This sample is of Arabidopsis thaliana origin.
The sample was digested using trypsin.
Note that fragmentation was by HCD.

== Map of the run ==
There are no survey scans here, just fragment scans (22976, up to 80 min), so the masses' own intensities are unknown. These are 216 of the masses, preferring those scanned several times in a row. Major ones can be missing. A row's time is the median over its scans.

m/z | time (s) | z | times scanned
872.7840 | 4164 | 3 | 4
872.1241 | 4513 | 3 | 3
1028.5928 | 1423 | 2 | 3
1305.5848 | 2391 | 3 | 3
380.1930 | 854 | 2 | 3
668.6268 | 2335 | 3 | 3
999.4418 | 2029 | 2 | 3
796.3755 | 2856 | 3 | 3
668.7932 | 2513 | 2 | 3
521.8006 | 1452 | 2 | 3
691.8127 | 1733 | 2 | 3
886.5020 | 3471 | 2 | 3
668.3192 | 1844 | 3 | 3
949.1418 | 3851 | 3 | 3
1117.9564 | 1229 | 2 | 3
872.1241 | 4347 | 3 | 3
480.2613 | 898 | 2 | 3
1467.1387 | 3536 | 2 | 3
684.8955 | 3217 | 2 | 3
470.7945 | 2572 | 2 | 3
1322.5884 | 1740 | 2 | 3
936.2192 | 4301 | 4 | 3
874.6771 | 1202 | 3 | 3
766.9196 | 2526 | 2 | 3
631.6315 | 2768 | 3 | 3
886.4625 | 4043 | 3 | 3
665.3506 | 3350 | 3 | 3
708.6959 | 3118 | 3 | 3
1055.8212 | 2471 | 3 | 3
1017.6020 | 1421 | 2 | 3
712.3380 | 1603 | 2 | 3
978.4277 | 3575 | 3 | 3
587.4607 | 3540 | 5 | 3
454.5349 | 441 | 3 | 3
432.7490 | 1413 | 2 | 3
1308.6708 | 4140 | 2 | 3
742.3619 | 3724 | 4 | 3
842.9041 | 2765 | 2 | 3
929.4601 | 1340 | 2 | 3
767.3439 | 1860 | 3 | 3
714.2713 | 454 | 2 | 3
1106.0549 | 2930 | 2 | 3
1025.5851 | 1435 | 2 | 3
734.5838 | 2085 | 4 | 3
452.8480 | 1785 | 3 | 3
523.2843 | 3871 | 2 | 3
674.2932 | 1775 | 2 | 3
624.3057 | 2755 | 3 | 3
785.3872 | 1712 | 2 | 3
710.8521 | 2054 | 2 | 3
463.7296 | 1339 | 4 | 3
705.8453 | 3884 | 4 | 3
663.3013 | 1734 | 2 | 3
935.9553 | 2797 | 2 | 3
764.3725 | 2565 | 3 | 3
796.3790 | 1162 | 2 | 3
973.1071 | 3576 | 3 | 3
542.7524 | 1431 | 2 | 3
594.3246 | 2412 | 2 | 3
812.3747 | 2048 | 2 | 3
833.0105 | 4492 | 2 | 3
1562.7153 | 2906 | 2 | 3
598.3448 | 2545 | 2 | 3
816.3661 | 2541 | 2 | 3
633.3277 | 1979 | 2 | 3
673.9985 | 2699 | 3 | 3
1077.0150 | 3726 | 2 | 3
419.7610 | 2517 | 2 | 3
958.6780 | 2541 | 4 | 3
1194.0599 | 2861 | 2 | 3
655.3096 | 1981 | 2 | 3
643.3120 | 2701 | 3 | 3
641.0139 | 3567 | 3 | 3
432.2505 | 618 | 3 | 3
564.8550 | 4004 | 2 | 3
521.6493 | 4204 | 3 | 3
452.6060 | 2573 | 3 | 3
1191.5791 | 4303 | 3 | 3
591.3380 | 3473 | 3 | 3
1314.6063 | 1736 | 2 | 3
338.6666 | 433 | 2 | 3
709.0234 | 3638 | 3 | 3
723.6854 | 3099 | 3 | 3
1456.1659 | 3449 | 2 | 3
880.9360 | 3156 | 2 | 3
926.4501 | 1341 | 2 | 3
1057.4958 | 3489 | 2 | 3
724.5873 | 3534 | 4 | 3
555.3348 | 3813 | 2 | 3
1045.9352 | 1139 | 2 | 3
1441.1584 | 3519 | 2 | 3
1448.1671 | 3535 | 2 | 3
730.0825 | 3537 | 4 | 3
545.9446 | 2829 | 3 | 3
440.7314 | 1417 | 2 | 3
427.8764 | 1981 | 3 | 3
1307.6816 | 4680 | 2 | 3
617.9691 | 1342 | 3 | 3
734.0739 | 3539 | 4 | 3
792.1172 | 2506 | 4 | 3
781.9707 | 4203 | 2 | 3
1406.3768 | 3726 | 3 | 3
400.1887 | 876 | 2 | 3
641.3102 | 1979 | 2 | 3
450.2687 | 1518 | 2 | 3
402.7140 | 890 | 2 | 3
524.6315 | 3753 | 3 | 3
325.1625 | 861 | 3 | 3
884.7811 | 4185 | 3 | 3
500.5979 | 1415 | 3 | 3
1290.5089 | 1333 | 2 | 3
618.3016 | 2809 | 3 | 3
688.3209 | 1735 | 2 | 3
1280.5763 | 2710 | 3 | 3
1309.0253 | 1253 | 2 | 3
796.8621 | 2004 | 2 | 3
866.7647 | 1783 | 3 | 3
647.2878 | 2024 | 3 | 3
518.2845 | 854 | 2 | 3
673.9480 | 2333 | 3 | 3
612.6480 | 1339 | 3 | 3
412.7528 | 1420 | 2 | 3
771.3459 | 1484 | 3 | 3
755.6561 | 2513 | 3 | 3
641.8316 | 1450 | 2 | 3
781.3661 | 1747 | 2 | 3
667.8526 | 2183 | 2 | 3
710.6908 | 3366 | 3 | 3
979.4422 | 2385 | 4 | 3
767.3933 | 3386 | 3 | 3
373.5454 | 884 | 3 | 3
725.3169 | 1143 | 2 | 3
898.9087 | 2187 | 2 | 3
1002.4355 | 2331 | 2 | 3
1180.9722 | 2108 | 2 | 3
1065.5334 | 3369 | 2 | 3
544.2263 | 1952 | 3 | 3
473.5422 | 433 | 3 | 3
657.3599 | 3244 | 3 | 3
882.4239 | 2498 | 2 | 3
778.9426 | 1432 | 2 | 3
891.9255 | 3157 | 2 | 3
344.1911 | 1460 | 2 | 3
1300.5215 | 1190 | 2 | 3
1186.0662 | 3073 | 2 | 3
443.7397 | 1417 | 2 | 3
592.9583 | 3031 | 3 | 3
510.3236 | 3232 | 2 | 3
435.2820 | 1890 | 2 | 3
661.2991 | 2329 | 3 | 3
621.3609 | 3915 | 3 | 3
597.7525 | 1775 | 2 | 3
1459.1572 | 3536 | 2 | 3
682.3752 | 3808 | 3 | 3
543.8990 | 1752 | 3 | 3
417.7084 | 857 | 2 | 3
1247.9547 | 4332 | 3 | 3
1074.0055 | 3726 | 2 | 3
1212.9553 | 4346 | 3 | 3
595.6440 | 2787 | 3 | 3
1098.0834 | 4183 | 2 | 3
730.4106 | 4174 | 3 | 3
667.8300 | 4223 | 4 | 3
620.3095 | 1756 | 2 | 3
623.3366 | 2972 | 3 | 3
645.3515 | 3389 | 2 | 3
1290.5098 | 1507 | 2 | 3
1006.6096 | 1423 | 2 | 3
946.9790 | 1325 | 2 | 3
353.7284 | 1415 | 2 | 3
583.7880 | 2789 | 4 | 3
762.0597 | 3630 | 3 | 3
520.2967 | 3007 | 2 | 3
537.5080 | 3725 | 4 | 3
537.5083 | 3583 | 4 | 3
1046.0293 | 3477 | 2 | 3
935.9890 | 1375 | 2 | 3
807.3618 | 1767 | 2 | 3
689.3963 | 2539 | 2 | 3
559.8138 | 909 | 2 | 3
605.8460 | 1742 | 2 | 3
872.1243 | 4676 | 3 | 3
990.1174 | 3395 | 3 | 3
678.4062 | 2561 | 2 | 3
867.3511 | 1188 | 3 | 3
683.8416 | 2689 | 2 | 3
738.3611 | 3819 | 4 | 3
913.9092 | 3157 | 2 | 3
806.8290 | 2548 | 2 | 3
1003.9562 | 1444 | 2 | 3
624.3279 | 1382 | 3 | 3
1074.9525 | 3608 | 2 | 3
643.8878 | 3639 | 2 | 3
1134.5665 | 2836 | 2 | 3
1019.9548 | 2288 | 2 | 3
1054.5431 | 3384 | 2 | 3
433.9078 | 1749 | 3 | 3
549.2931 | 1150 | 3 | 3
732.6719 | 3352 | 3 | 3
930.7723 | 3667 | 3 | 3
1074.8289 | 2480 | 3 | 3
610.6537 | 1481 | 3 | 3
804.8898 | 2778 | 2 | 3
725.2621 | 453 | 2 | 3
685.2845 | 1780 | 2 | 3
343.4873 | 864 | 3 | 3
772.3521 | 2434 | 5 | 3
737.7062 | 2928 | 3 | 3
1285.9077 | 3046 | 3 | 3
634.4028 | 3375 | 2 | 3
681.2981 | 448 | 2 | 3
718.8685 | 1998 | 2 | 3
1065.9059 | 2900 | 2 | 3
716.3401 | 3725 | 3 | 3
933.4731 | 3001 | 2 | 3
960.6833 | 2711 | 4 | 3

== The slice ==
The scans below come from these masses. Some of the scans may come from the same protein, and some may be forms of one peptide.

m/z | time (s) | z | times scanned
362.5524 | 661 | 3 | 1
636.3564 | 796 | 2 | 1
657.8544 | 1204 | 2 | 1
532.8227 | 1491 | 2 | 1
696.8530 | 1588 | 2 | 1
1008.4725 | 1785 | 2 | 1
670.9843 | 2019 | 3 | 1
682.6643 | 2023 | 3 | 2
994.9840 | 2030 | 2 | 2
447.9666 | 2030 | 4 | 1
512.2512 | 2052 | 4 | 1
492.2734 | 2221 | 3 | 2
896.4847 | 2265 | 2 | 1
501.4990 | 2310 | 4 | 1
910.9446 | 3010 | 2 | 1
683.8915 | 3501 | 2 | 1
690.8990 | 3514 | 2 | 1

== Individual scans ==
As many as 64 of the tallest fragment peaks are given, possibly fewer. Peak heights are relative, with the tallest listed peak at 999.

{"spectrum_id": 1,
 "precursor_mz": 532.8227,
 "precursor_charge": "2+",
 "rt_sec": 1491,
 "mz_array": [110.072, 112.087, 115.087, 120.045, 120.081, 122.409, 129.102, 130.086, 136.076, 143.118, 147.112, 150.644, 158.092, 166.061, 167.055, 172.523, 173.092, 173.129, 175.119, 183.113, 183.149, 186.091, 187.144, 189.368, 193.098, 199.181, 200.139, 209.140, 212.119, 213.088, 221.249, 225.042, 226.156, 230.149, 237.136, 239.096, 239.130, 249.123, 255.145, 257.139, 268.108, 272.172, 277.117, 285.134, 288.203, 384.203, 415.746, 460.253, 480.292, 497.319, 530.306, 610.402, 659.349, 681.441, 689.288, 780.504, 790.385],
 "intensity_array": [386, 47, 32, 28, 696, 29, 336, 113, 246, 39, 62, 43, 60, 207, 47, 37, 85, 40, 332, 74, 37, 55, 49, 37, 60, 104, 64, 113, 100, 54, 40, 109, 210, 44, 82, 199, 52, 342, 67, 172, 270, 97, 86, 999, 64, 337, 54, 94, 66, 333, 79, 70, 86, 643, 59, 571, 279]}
Peaks accounted for: Imm-H (110.07); Imm-R-NH3 (112.09); Imm-F (120.08); y1-NH3+ (158.09); y1+ (175.12); HV-CO internal (209.14); PK internal (226.16); HV internal (237.14); y2-NH3+ (255.15); a2+ (257.14); y2+ (272.17); b2+ (285.13); b3+ (384.20); y4-NH3+ (480.29); y4+ (497.32); y5+ (610.40); y6+ (681.44); y7+ (780.50)
Interpretation: FHVAIPKPR
Assignment confidence: 0.99

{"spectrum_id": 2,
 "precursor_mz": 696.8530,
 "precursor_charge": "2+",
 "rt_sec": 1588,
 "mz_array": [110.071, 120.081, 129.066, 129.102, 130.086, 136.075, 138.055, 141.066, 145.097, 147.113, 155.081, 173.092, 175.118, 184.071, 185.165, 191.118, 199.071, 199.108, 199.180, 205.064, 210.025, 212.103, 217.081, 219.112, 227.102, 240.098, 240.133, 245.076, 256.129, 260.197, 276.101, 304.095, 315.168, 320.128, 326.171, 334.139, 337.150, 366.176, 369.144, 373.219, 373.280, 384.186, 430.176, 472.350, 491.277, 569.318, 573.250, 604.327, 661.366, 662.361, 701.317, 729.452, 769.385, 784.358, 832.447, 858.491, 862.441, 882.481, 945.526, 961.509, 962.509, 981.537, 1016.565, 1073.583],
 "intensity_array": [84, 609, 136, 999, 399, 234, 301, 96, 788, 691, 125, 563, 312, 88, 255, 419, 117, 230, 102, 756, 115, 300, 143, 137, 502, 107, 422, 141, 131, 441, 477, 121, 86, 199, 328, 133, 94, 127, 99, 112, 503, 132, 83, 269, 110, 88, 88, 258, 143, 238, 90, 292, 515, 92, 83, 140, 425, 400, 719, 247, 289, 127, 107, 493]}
Peaks accounted for: y1-H2O+ (129.10); y1-NH3+ (130.09); a2+ (145.10); y1+ (147.11); b2-H2O+ (155.08); b2+ (173.09); b3-CH4SO+ (256.13); y2+ (260.20); AM(ox)G internal (276.10); b3+ (320.13); y3+ (373.28); b5-CH4SO+ (384.19); b5-H2O+ (430.18); y4+ (472.35); y6+ (729.45); y7+ (858.49); y8+ (945.53); y9+ (1016.57); y10+ (1073.58)
Interpretation: TAM(ox)GASEEQVLLK
Assignment confidence: 0.99

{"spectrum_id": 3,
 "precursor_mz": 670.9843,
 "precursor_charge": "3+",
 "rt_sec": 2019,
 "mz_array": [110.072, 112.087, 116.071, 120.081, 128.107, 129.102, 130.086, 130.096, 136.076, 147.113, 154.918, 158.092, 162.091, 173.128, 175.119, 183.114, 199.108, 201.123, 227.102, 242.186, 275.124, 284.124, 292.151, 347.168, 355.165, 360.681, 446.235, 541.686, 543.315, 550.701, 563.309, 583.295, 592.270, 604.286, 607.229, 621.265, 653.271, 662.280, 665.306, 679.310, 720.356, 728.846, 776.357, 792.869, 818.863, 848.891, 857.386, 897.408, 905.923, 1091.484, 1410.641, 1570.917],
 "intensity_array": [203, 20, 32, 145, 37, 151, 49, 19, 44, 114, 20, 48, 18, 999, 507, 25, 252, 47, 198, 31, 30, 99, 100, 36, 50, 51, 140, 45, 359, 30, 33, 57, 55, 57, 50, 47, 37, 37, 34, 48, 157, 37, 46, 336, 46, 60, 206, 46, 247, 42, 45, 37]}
Peaks accounted for: Imm-H (110.07); Imm-R-NH3 (112.09); y1-NH3+ (158.09); a2+ (173.13); y1+ (175.12); b2-H2O+ (183.11); PE-CO internal (199.11); b2+ (201.12); PE internal (227.10); HH internal (275.12); PEG internal (284.12); y5++ (292.15); y3+ (347.17); PEGA internal (355.17); y6++ (360.68); y4+ (446.24); y5+ (583.30); y16+++ (604.29); precursor-NH3+++ (665.31); y11++ (679.31); y6+ (720.36); y12++ (728.85); y14++ (792.87); y15++ (857.39); y16-NH3++ (897.41); y16++ (905.92); b13-H2O+ (1410.64)
Interpretation: SIPEGAVIC(cam)NVEHHVGDR with a sodium ion in place of a proton (+21.982 Da) (unlocalised)
Assignment confidence: 0.90

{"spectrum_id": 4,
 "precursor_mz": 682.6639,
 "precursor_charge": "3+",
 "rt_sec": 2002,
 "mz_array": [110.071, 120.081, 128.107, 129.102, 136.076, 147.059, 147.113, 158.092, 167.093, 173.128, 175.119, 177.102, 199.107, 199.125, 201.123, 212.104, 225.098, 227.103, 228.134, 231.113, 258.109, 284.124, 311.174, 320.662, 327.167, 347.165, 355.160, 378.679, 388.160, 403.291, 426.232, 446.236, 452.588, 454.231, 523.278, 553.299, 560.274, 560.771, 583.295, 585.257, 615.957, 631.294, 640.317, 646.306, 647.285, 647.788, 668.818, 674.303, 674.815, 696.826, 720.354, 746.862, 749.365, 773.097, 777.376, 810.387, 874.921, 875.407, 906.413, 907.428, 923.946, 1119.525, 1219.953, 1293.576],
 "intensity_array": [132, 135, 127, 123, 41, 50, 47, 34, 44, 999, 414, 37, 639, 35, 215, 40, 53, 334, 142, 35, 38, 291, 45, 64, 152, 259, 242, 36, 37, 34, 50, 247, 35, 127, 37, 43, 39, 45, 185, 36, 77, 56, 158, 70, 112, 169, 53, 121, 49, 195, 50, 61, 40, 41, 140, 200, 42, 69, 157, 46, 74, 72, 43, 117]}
Relative to scan 3, this peptide measures about 35.04 Da heavier. Recurring here: scan 3's b2+, y1+, y3+ and y4+. Shifted by that mass, divided by the ion's charge: scan 3's y11++ to 696.83, y14++ to 810.39, y15++ to 874.92, y16+++ to 615.96.
Peaks accounted for: Imm-H (110.07); y1-NH3+ (158.09); a2+ (173.13); y1+ (175.12); PE-CO internal (199.11); b2+ (201.12); PE internal (227.10); GAV internal (228.13); EGA internal (258.11); PEG internal (284.12); y5++ (320.66); y3+ (347.17); PEGA internal (355.16); y4+ (446.24); PEGAV internal (454.23); y9++ (560.27); y9++ isotope (560.77); y16+++ (615.96); y5+ (640.32); y11++ (696.83); y6+ (777.38); y14++ (810.39); y15++ (874.92); y7+ (906.41); y9+ (1119.53)
Interpretation: SIPEGAVIC(cam)NVEHH(cam)VGDR
Assignment confidence: 0.75
Other contenders: SIPEGAVIC(cam)NVEH(cam)HVGDR 0.10; SIPEGAVIC(cam)NVE(cam)HHVGDR 0.05
Positional isomers that this scan does not fully resolve.

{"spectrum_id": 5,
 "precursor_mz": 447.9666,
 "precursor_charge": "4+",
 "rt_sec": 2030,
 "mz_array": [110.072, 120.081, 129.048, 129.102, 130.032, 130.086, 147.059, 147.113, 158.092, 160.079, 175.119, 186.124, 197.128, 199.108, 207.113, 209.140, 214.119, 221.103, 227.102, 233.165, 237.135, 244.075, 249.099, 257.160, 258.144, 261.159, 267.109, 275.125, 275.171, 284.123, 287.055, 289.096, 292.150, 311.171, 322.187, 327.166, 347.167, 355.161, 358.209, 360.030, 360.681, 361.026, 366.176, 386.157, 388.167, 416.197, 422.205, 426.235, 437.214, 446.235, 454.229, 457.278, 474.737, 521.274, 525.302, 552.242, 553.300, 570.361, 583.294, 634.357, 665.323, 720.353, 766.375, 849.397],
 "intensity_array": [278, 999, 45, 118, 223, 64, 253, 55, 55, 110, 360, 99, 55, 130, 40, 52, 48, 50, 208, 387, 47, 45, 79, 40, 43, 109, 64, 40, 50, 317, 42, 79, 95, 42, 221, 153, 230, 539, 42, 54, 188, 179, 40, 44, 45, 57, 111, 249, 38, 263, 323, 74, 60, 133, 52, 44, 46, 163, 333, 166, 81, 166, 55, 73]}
Compared with scan 3, this peptide measures about 222.09 Da lighter. Shared peaks include that scan's y1+, y3+, y4+, y5+, y5++, y6+ and y6++.
Peaks accounted for: Imm-H (110.07); y1-NH3+ (158.09); y1+ (175.12); NV-CO internal (186.12); a2+ (199.11); HV-CO internal (209.14); NV internal (214.12); b2+ (227.10); HV internal (237.14); EH-H2O internal (249.10); EH internal (267.11); HH internal (275.13); b3+ (284.12); y5++ (292.15); a4+ (327.17); y3+ (347.17); b4+ (355.16); y6++ (360.68); VEH internal (366.18); IC(cam)N internal (388.17); y7-H2O++ (416.20); a5+ (426.24); y4+ (446.24); b5+ (454.23); y8++ (474.74); y5+ (583.29); y6+ (720.35); y7+ (849.40)
Interpretation: PEGAVIC(cam)NVEHHVGDR
Assignment confidence: 0.99

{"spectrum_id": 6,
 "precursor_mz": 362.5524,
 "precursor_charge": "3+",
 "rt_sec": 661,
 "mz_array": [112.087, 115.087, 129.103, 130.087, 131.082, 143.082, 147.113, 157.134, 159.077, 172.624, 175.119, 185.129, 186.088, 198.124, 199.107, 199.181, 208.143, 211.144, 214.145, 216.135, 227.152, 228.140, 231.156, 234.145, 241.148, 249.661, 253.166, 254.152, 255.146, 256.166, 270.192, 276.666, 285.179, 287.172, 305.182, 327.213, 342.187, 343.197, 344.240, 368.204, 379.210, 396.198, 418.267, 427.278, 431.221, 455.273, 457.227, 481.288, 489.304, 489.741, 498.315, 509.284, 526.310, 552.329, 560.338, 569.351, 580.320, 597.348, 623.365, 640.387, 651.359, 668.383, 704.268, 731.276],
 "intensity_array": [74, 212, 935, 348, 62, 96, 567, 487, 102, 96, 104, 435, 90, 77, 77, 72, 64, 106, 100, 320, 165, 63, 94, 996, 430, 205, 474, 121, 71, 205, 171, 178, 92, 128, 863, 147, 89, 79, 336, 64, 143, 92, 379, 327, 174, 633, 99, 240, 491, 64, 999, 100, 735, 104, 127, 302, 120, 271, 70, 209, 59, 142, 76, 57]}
Peaks accounted for: Imm-R-NH3 (112.09); AA-CO internal (115.09); y1-H2O+ (129.10); y1-NH3+ (130.09); AS-CO internal (131.08); AA internal (143.08); y1+ (147.11); AL-CO internal (157.13); AS internal (159.08); AL internal (185.13); GQ internal (186.09); y2-H2O+ (216.14); b4++ (228.14); y2+ (234.15); b2-NH3+ (253.17); b5-NH3++ (255.15); AAL internal (256.17); b2+ (270.19); y3-H2O+ (287.17); y3+ (305.18); b3+ (327.21); RGQ internal (342.19); ALAS internal (343.20); y4+ (418.27); a4+ (427.28); b4+ (455.27); y5+ (489.30); a5+ (498.32); b5-NH3+ (509.28); b5+ (526.31); y6+ (560.34); a6+ (569.35); b6-NH3+ (580.32); b6+ (597.35); a7+ (640.39); b7-NH3+ (651.36); b7+ (668.38)
Interpretation: LRGQAAALASK
Assignment confidence: 0.99

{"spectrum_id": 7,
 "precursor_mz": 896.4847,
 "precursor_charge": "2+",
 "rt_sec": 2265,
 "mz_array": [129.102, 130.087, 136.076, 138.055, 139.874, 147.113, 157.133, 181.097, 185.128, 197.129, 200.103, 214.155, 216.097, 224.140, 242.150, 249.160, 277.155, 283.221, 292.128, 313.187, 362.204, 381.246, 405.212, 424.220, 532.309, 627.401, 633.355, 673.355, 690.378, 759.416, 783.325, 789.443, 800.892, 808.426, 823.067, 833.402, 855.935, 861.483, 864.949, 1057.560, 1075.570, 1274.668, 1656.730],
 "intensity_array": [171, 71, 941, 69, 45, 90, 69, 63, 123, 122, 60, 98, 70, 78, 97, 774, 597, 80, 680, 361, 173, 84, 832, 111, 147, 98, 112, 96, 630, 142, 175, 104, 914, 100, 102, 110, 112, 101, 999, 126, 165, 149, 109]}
Peaks accounted for: y1-H2O+ (129.10); y1-NH3+ (130.09); Imm-Y (136.08); y1+ (147.11); LA-CO internal (157.13); LA internal (185.13); AQ internal (200.10); QL-CO internal (214.16); NT internal (216.10); QL internal (242.15); a2+ (249.16); b2+ (277.16); YQ internal (292.13); QLA internal (313.19); y3+ (362.20); b3+ (405.21); y5+ (532.31); y6+ (633.36); y7-NH3+ (673.36); y7+ (690.38); y8+ (789.44); y12-H2O+ (1057.56); y12+ (1075.57); y14+ (1274.67)
Interpretation: LYQLAQGGTAVGTGLNTK
Assignment confidence: 0.50
Other contenders: IYQLAQGGTAVGTGLNTK 0.50
Mass alone cannot separate the I and L versions.

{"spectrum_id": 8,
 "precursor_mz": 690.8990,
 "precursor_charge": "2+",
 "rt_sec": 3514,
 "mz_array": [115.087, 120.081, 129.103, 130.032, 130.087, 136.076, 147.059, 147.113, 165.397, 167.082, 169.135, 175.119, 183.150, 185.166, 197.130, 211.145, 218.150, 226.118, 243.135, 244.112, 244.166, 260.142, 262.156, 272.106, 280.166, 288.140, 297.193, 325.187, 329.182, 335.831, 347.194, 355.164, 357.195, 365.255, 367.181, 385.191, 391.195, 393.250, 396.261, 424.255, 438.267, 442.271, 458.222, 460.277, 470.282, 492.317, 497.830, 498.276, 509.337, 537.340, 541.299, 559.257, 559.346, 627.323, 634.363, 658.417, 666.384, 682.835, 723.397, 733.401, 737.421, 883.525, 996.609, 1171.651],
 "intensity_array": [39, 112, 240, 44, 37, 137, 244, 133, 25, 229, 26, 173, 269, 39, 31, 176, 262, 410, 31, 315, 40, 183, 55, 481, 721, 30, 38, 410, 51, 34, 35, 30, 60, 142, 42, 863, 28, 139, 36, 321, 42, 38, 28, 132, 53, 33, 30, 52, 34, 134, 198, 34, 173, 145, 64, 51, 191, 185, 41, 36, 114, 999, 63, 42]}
Peaks accounted for: y1-H2O+ (129.10); y1-NH3+ (130.09); y1+ (147.11); a2+ (183.15); b2+ (211.15); y2+ (218.15); PQV internal (325.19); y3-H2O+ (329.18); y3+ (347.19); a3+ (357.20); b3-H2O+ (367.18); b3+ (385.19); PQVV internal (424.26); y8++ (442.27); y4+ (460.28); a4+ (470.28); b4+ (498.28); PQVVL internal (537.34); y5+ (559.35); y11++ (634.36); y6+ (658.42); PQVVLE internal (666.38); b6+ (723.40); y8+ (883.53); y9+ (996.61)
Interpretation: LPC(pam)IPQVVLEAK
Assignment confidence: 0.90

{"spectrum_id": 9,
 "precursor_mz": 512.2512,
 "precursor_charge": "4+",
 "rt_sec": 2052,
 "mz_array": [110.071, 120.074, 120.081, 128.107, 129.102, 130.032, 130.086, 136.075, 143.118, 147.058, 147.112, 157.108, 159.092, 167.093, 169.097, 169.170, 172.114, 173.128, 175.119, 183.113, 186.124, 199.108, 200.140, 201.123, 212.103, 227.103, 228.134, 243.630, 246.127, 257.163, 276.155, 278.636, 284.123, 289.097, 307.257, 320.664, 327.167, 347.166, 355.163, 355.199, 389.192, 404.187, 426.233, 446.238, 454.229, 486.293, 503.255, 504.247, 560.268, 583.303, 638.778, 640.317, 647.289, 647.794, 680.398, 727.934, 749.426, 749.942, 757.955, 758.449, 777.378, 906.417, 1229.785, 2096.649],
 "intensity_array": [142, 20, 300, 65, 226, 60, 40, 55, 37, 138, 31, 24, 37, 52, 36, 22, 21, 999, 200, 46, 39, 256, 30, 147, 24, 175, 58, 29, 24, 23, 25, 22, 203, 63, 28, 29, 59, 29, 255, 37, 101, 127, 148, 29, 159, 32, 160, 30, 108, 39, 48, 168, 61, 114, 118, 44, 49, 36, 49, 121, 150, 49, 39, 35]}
Peaks accounted for: Imm-H (110.07); y1-H2O+ (157.11); a2+ (173.13); y1+ (175.12); b2-H2O+ (183.11); PE-CO internal (199.11); b2+ (201.12); PE internal (227.10); GAV internal (228.13); PEG internal (284.12); y5++ (320.66); y2+ (347.17); PEGA internal (355.16); y6++ (389.19); y3+ (404.19); PEGAV internal (454.23); y4+ (503.26); y9++ (560.27); y5+ (640.32); b8-H2O+ (749.43); y6+ (777.38); y7+ (906.42)
Interpretation: SIPEGAVIC(cam)NVEHHVGD(cam)R
Assignment confidence: 0.55
Other contenders: SIPEGAVIC(cam)NVEHH(cam)VGDR 0.20
Positional isomers that this scan does not fully resolve.

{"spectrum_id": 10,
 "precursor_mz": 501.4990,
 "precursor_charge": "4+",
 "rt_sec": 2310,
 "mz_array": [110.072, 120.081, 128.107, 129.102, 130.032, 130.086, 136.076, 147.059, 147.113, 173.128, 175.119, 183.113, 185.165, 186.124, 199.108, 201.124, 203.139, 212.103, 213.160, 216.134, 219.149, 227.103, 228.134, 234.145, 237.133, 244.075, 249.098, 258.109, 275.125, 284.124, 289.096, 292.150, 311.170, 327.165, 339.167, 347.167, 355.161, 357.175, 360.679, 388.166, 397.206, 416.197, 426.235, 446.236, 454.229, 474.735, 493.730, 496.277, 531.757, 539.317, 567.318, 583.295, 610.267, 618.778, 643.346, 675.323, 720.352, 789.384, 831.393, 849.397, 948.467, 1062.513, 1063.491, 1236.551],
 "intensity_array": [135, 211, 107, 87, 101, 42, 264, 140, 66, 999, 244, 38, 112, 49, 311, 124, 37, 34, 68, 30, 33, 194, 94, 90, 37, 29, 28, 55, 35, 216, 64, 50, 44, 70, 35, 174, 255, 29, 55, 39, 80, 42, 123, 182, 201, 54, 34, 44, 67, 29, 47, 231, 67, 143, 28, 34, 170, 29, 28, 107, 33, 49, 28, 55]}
Compared with scan 3, the neutral mass is about 7.96 Da lighter. Shared peaks include scan 3's b2+, y1+, y3+, y4+, y5+, y5++, y6+ and y6++. Shifted by that mass, divided by the ion's charge: that scan's y11++ to 675.32.
Peaks accounted for: Imm-H (110.07); a2+ (173.13); y1+ (175.12); b2-H2O+ (183.11); VI-CO internal (185.17); PE-CO internal (199.11); b2+ (201.12); VI internal (213.16); PE internal (227.10); GAV internal (228.13); HV internal (237.13); EGA internal (258.11); HH internal (275.13); PEG internal (284.12); C(pam)N internal (289.10); y5++ (292.15); y3+ (347.17); PEGA internal (355.16); EGAV internal (357.18); y6++ (360.68); C(pam)NV internal (388.17); IPEG internal (397.21); y7-H2O++ (416.20); y4+ (446.24); PEGAV internal (454.23); y8++ (474.74); y9++ (531.76); y5+ (583.30); y10-NH3++ (610.27); y10++ (618.78); y11++ (675.32); y6+ (720.35); y7-H2O+ (831.39); y7+ (849.40); y8+ (948.47); y9+ (1062.51); y10+ (1236.55)
Interpretation: SIPEGAVIC(pam)NVEHHVGDR
Assignment confidence: 0.90

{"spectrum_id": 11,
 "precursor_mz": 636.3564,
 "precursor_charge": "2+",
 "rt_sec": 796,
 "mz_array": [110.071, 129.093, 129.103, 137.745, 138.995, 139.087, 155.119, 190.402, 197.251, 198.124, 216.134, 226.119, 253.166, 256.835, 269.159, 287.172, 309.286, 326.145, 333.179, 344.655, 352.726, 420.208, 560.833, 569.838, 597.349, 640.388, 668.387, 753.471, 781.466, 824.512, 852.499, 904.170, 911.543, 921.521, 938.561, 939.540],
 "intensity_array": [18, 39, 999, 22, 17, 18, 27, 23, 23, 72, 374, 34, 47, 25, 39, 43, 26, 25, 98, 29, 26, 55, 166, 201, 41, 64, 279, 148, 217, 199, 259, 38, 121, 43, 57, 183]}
Relative to scan 6, the neutral mass is about 186.06 Da heavier. The peaks in common include that scan's b6+ and b7+. Moved by the same mass: scan 6's y1+ to 333.18 (y3+ here), y2+ to 420.21 (y4+ here).
Peaks accounted for: b2-NH3+ (253.17); ASK internal (287.17); y3+ (333.18); y4+ (420.21); b12-H2O++ (560.83); b12++ (569.84); b6+ (597.35); a7+ (640.39); b7+ (668.39); a8+ (753.47); b8+ (781.47); a9+ (824.51); b9+ (852.50); a10+ (911.54); b10-H2O+ (921.52); b10+ (939.54)
Interpretation: LRGQAAALASKAD
Assignment confidence: 0.99

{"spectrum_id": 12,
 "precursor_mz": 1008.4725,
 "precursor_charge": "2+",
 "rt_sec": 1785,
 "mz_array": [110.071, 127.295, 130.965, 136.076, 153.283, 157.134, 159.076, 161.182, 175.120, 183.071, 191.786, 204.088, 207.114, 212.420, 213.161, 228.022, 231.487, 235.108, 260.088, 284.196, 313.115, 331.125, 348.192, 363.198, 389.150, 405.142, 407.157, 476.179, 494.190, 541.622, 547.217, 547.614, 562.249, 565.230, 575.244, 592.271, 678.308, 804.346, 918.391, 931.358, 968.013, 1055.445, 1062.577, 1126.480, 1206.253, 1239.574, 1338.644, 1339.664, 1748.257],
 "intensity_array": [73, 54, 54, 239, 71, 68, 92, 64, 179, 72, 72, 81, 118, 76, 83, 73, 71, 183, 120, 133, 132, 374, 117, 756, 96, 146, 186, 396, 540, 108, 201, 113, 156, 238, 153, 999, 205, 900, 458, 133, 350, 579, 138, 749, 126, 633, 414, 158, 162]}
Peaks accounted for: Imm-H (110.07); Imm-Y (136.08); b2+ (159.08); y1+ (175.12); YA-CO internal (207.11); IV internal (213.16); YA internal (235.11); SGD internal (260.09); AIV internal (284.20); b4-H2O+ (313.12); b4+ (331.13); YAI internal (348.19); y3+ (363.20); GDYA internal (407.16); b5-H2O+ (476.18); b5+ (494.19); b6-H2O+ (547.22); b6+ (565.23); y5-NH3+ (575.24); y5+ (592.27); b7+ (678.31); y7+ (804.35); y8+ (918.39); y9+ (1055.45); y10+ (1126.48); y11+ (1239.57); y12+ (1338.64)
Interpretation: ASGDYAIVIAHNPDNDTSR
Assignment confidence: 0.99

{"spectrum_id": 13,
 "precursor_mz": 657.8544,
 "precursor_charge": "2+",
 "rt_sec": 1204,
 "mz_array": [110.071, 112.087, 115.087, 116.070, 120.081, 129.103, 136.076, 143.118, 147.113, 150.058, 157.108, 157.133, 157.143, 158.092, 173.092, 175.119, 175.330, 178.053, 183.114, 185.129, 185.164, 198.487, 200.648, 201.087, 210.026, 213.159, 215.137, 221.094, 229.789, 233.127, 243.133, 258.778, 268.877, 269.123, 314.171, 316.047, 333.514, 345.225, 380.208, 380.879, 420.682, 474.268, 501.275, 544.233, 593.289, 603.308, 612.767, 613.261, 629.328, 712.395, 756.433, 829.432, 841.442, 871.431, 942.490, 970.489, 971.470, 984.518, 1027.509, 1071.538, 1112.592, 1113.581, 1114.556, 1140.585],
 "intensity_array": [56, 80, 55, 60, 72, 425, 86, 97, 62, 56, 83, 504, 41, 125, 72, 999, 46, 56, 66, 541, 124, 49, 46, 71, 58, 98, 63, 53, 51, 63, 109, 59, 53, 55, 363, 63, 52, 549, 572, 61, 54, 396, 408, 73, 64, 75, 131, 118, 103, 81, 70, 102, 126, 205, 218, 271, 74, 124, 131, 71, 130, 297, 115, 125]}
Peaks accounted for: Imm-R-NH3 (112.09); y1-H2O+ (157.11); a2+ (157.13); y1-NH3+ (158.09); AE-CO internal (173.09); y1+ (175.12); b2+ (185.13); AE internal (201.09); EL-CO internal (215.14); EL internal (243.13); b3+ (314.17); y3+ (345.23); y6++ (380.21); y4+ (474.27); y8++ (501.28); EREE internal (544.23); y5+ (603.31); b6+ (712.40); b7+ (841.44); y7-NH3+ (871.43); a8+ (942.49); b8+ (970.49); y8-NH3+ (984.52); b9+ (1027.51); a10+ (1112.59); b10+ (1140.59)
Interpretation: LAELEREEGIR
Assignment confidence: 0.99

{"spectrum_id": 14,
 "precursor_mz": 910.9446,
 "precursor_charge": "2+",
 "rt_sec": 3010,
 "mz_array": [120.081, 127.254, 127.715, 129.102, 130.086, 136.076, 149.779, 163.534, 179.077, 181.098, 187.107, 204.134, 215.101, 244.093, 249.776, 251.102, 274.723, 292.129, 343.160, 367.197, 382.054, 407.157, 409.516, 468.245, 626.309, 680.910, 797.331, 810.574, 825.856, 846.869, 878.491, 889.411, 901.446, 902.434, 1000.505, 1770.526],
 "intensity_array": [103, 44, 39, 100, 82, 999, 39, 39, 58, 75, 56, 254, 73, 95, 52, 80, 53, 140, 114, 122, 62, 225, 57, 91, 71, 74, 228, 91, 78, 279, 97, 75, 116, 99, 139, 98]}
Peaks accounted for: Imm-F (120.08); y1-H2O+ (129.10); y1-NH3+ (130.09); Imm-Y (136.08); y2-NH3+ (187.11); y2+ (204.13); DV internal (215.10); QD internal (244.09); YQ internal (292.13); QDV internal (343.16); y3+ (367.20); DYQ internal (407.16); y4+ (468.25); y6+ (626.31); y8+ (901.45); precursor-NH3++ (902.43); y9+ (1000.51)
Interpretation: SDYQDVIVFQSATYGK
Assignment confidence: 0.85

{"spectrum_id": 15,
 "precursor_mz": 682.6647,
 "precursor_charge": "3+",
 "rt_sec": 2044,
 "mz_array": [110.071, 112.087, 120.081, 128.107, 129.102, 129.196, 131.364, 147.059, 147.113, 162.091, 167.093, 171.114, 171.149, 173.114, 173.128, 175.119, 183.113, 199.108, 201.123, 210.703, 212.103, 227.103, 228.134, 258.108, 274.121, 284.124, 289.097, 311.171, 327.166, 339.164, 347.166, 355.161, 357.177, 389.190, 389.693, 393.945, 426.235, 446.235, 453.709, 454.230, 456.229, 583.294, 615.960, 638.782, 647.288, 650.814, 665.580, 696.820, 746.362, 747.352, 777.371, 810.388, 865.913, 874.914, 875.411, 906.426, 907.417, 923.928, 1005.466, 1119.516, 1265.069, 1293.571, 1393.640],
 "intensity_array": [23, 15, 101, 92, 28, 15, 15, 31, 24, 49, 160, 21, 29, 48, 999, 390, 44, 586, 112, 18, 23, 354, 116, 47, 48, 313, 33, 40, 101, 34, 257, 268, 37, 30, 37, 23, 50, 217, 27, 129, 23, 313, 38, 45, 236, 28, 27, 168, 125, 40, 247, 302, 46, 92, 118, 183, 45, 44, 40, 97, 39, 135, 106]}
Compared with scan 3, the neutral mass is about 35.04 Da heavier. The peaks in common include that scan's b2+, y1+, y3+, y4+ and y5+. Shifted by that mass, divided by the ion's charge: scan 3's y11++ to 696.82, y12++ to 746.36, y14++ to 810.39, y15++ to 874.91, y16+++ to 615.96.
Peaks accounted for: Imm-H (110.07); Imm-R-NH3 (112.09); AV internal (171.11); a2+ (173.13); y1+ (175.12); b2-H2O+ (183.11); PE-CO internal (199.11); b2+ (201.12); PE internal (227.10); GAV internal (228.13); EGA internal (258.11); IC(cam) internal (274.12); PEG internal (284.12); y3+ (347.17); PEGA internal (355.16); EGAV internal (357.18); y6++ (389.19); y4+ (446.24); y7++ (453.71); PEGAV internal (454.23); y5+ (583.29); y16+++ (615.96); y11++ (696.82); y12++ (746.36); y6+ (777.37); y14++ (810.39); y15-H2O++ (865.91); y15++ (874.91); y15++ isotope (875.41); y7+ (906.43); y8+ (1005.47); y9+ (1119.52)
Interpretation: SIPEGAVIC(cam)NVEH(cam)HVGDR
Assignment confidence: 0.90

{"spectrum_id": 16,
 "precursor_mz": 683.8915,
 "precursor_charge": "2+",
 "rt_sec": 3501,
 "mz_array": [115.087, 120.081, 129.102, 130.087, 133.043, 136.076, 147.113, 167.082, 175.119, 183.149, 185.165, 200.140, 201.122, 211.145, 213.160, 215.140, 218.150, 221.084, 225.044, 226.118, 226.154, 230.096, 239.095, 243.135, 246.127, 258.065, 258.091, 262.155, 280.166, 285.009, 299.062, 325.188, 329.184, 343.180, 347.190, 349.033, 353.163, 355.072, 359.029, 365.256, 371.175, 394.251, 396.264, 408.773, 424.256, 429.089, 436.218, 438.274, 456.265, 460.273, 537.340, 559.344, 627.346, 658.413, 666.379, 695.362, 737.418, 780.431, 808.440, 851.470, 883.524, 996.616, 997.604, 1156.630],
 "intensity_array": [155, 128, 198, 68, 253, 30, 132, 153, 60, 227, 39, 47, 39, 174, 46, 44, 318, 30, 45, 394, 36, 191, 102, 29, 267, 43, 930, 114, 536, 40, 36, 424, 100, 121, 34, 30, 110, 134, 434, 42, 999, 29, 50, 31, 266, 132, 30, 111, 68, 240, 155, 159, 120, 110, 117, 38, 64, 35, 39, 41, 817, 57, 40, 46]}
Against scan 8, the neutral mass is about 14.02 Da lighter. The peaks in common include scan 8's y1+, y2+, y3+, y4+, y5+, y6+, y8+ and y9+. Moved by the same mass, divided by the ion's charge: that scan's b3+ to 371.18, y11++ to 627.35.
Peaks accounted for: y1-H2O+ (129.10); y1-NH3+ (130.09); Imm-C(cam) (133.04); y1+ (147.11); a2+ (183.15); y2-H2O+ (200.14); y2-NH3+ (201.12); b2+ (211.15); y2+ (218.15); PQV internal (325.19); y3-H2O+ (329.18); a3+ (343.18); y3+ (347.19); b3-H2O+ (353.16); b3+ (371.18); PQVV internal (424.26); IPQV internal (438.27); y4+ (460.27); PQVVL internal (537.34); y5+ (559.34); y11++ (627.35); y6+ (658.41); PQVVLE internal (666.38); b7+ (808.44); y8+ (883.52); y9+ (996.62); y10+ (1156.63)
Interpretation: LPC(cam)IPQVVLEAK
Assignment confidence: 0.99

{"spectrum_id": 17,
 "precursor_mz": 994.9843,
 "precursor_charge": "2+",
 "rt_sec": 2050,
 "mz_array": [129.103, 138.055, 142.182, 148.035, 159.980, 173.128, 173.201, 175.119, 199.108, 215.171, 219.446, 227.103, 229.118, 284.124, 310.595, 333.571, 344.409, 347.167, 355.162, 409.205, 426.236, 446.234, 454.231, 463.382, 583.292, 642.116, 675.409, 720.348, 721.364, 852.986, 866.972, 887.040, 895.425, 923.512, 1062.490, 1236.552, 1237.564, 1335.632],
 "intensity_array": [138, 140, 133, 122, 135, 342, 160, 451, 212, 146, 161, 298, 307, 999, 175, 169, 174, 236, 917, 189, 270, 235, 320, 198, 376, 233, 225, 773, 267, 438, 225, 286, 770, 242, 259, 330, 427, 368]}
Relative to scan 15, this peptide measures about 57.02 Da lighter. The peaks in common include scan 15's y1+, y3+, y4+ and y5+. Moved by the same mass: scan 15's y6+ to 720.35, y9+ to 1062.49.
Peaks accounted for: a2+ (173.13); y1+ (175.12); PEG internal (284.12); y3+ (347.17); PEGA internal (355.16); b4-H2O+ (409.21); y4+ (446.23); PEGAV internal (454.23); y5+ (583.29); y6+ (720.35); y9+ (1062.49); y11+ (1335.63)
Interpretation: SIPEGAVIC(cam)NVEHHVGDR
Assignment confidence: 0.90

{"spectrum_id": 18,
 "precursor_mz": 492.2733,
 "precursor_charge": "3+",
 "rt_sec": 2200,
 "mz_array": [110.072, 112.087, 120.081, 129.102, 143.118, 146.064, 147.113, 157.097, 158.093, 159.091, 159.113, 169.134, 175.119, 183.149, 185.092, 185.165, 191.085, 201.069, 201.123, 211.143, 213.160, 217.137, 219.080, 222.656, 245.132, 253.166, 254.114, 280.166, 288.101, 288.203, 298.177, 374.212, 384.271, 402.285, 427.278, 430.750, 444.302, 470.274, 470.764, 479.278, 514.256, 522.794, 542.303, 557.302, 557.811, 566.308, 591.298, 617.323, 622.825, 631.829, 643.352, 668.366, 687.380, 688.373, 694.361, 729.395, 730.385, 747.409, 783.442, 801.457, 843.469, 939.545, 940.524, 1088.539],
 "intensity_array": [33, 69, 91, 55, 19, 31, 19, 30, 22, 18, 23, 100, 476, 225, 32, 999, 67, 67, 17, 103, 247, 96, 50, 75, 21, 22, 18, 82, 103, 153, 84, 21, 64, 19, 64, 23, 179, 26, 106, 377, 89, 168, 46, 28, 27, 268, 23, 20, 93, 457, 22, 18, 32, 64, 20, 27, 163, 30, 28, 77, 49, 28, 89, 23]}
Peaks accounted for: none made
Interpretation: no peptide assigned

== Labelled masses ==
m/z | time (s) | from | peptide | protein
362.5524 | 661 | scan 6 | LRGQAAALASK | RPL8C
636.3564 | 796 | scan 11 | LRGQAAALASKAD | RPL8C
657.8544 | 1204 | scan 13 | LAELEREEGIR | At1g50920
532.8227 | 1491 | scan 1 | FHVAIPKPR | At1g50920
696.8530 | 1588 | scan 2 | TAM(ox)GASEEQVLLK | At1g50920
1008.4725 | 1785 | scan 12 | ASGDYAIVIAHNPDNDTSR | RPL8C
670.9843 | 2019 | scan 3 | SIPEGAVIC(cam)NVEHHVGDR with a sodium ion in place of a proton (+21.982 Da) (unlocalised) | RPL8C
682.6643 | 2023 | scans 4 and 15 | SIPEGAVIC(cam)NVEH(cam)HVGDR | RPL8C
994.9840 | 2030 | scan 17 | SIPEGAVIC(cam)NVEHHVGDR | RPL8C
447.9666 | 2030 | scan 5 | PEGAVIC(cam)NVEHHVGDR | RPL8C
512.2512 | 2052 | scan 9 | SIPEGAVIC(cam)NVEHHVGD(cam)R (uncertain) | RPL8C, if the peptide is right
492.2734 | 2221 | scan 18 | unlabelled | -
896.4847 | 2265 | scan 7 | LYQLAQGGTAVGTGLNTK (I or L uncertain) | FUM1 (or a close relative)
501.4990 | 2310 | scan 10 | SIPEGAVIC(pam)NVEHHVGDR | RPL8C
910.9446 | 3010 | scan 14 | SDYQDVIVFQSATYGK | SPDSYN1 (or a close relative)
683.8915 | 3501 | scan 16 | LPC(cam)IPQVVLEAK | At1g50920
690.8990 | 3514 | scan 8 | LPC(pam)IPQVVLEAK | At1g50920

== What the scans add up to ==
- Scans 1, 2, 8, 13 and 16: 4 peptides of Nucleolar GTP-binding protein 1 (At1g50920, Q9C6I8). These scans cover residues 317-329, 370-378, 384-395 and 462-472 of its 671 residues.
- Scans 3, 4, 5, 6, 10, 11, 12, 15 and 17: 5 peptides of Large ribosomal subunit protein uL2x (RPL8C, Q42064). These scans cover residues 106-123, 129-147 and 246-258 of its 258 residues. Scan 9 may belong here too.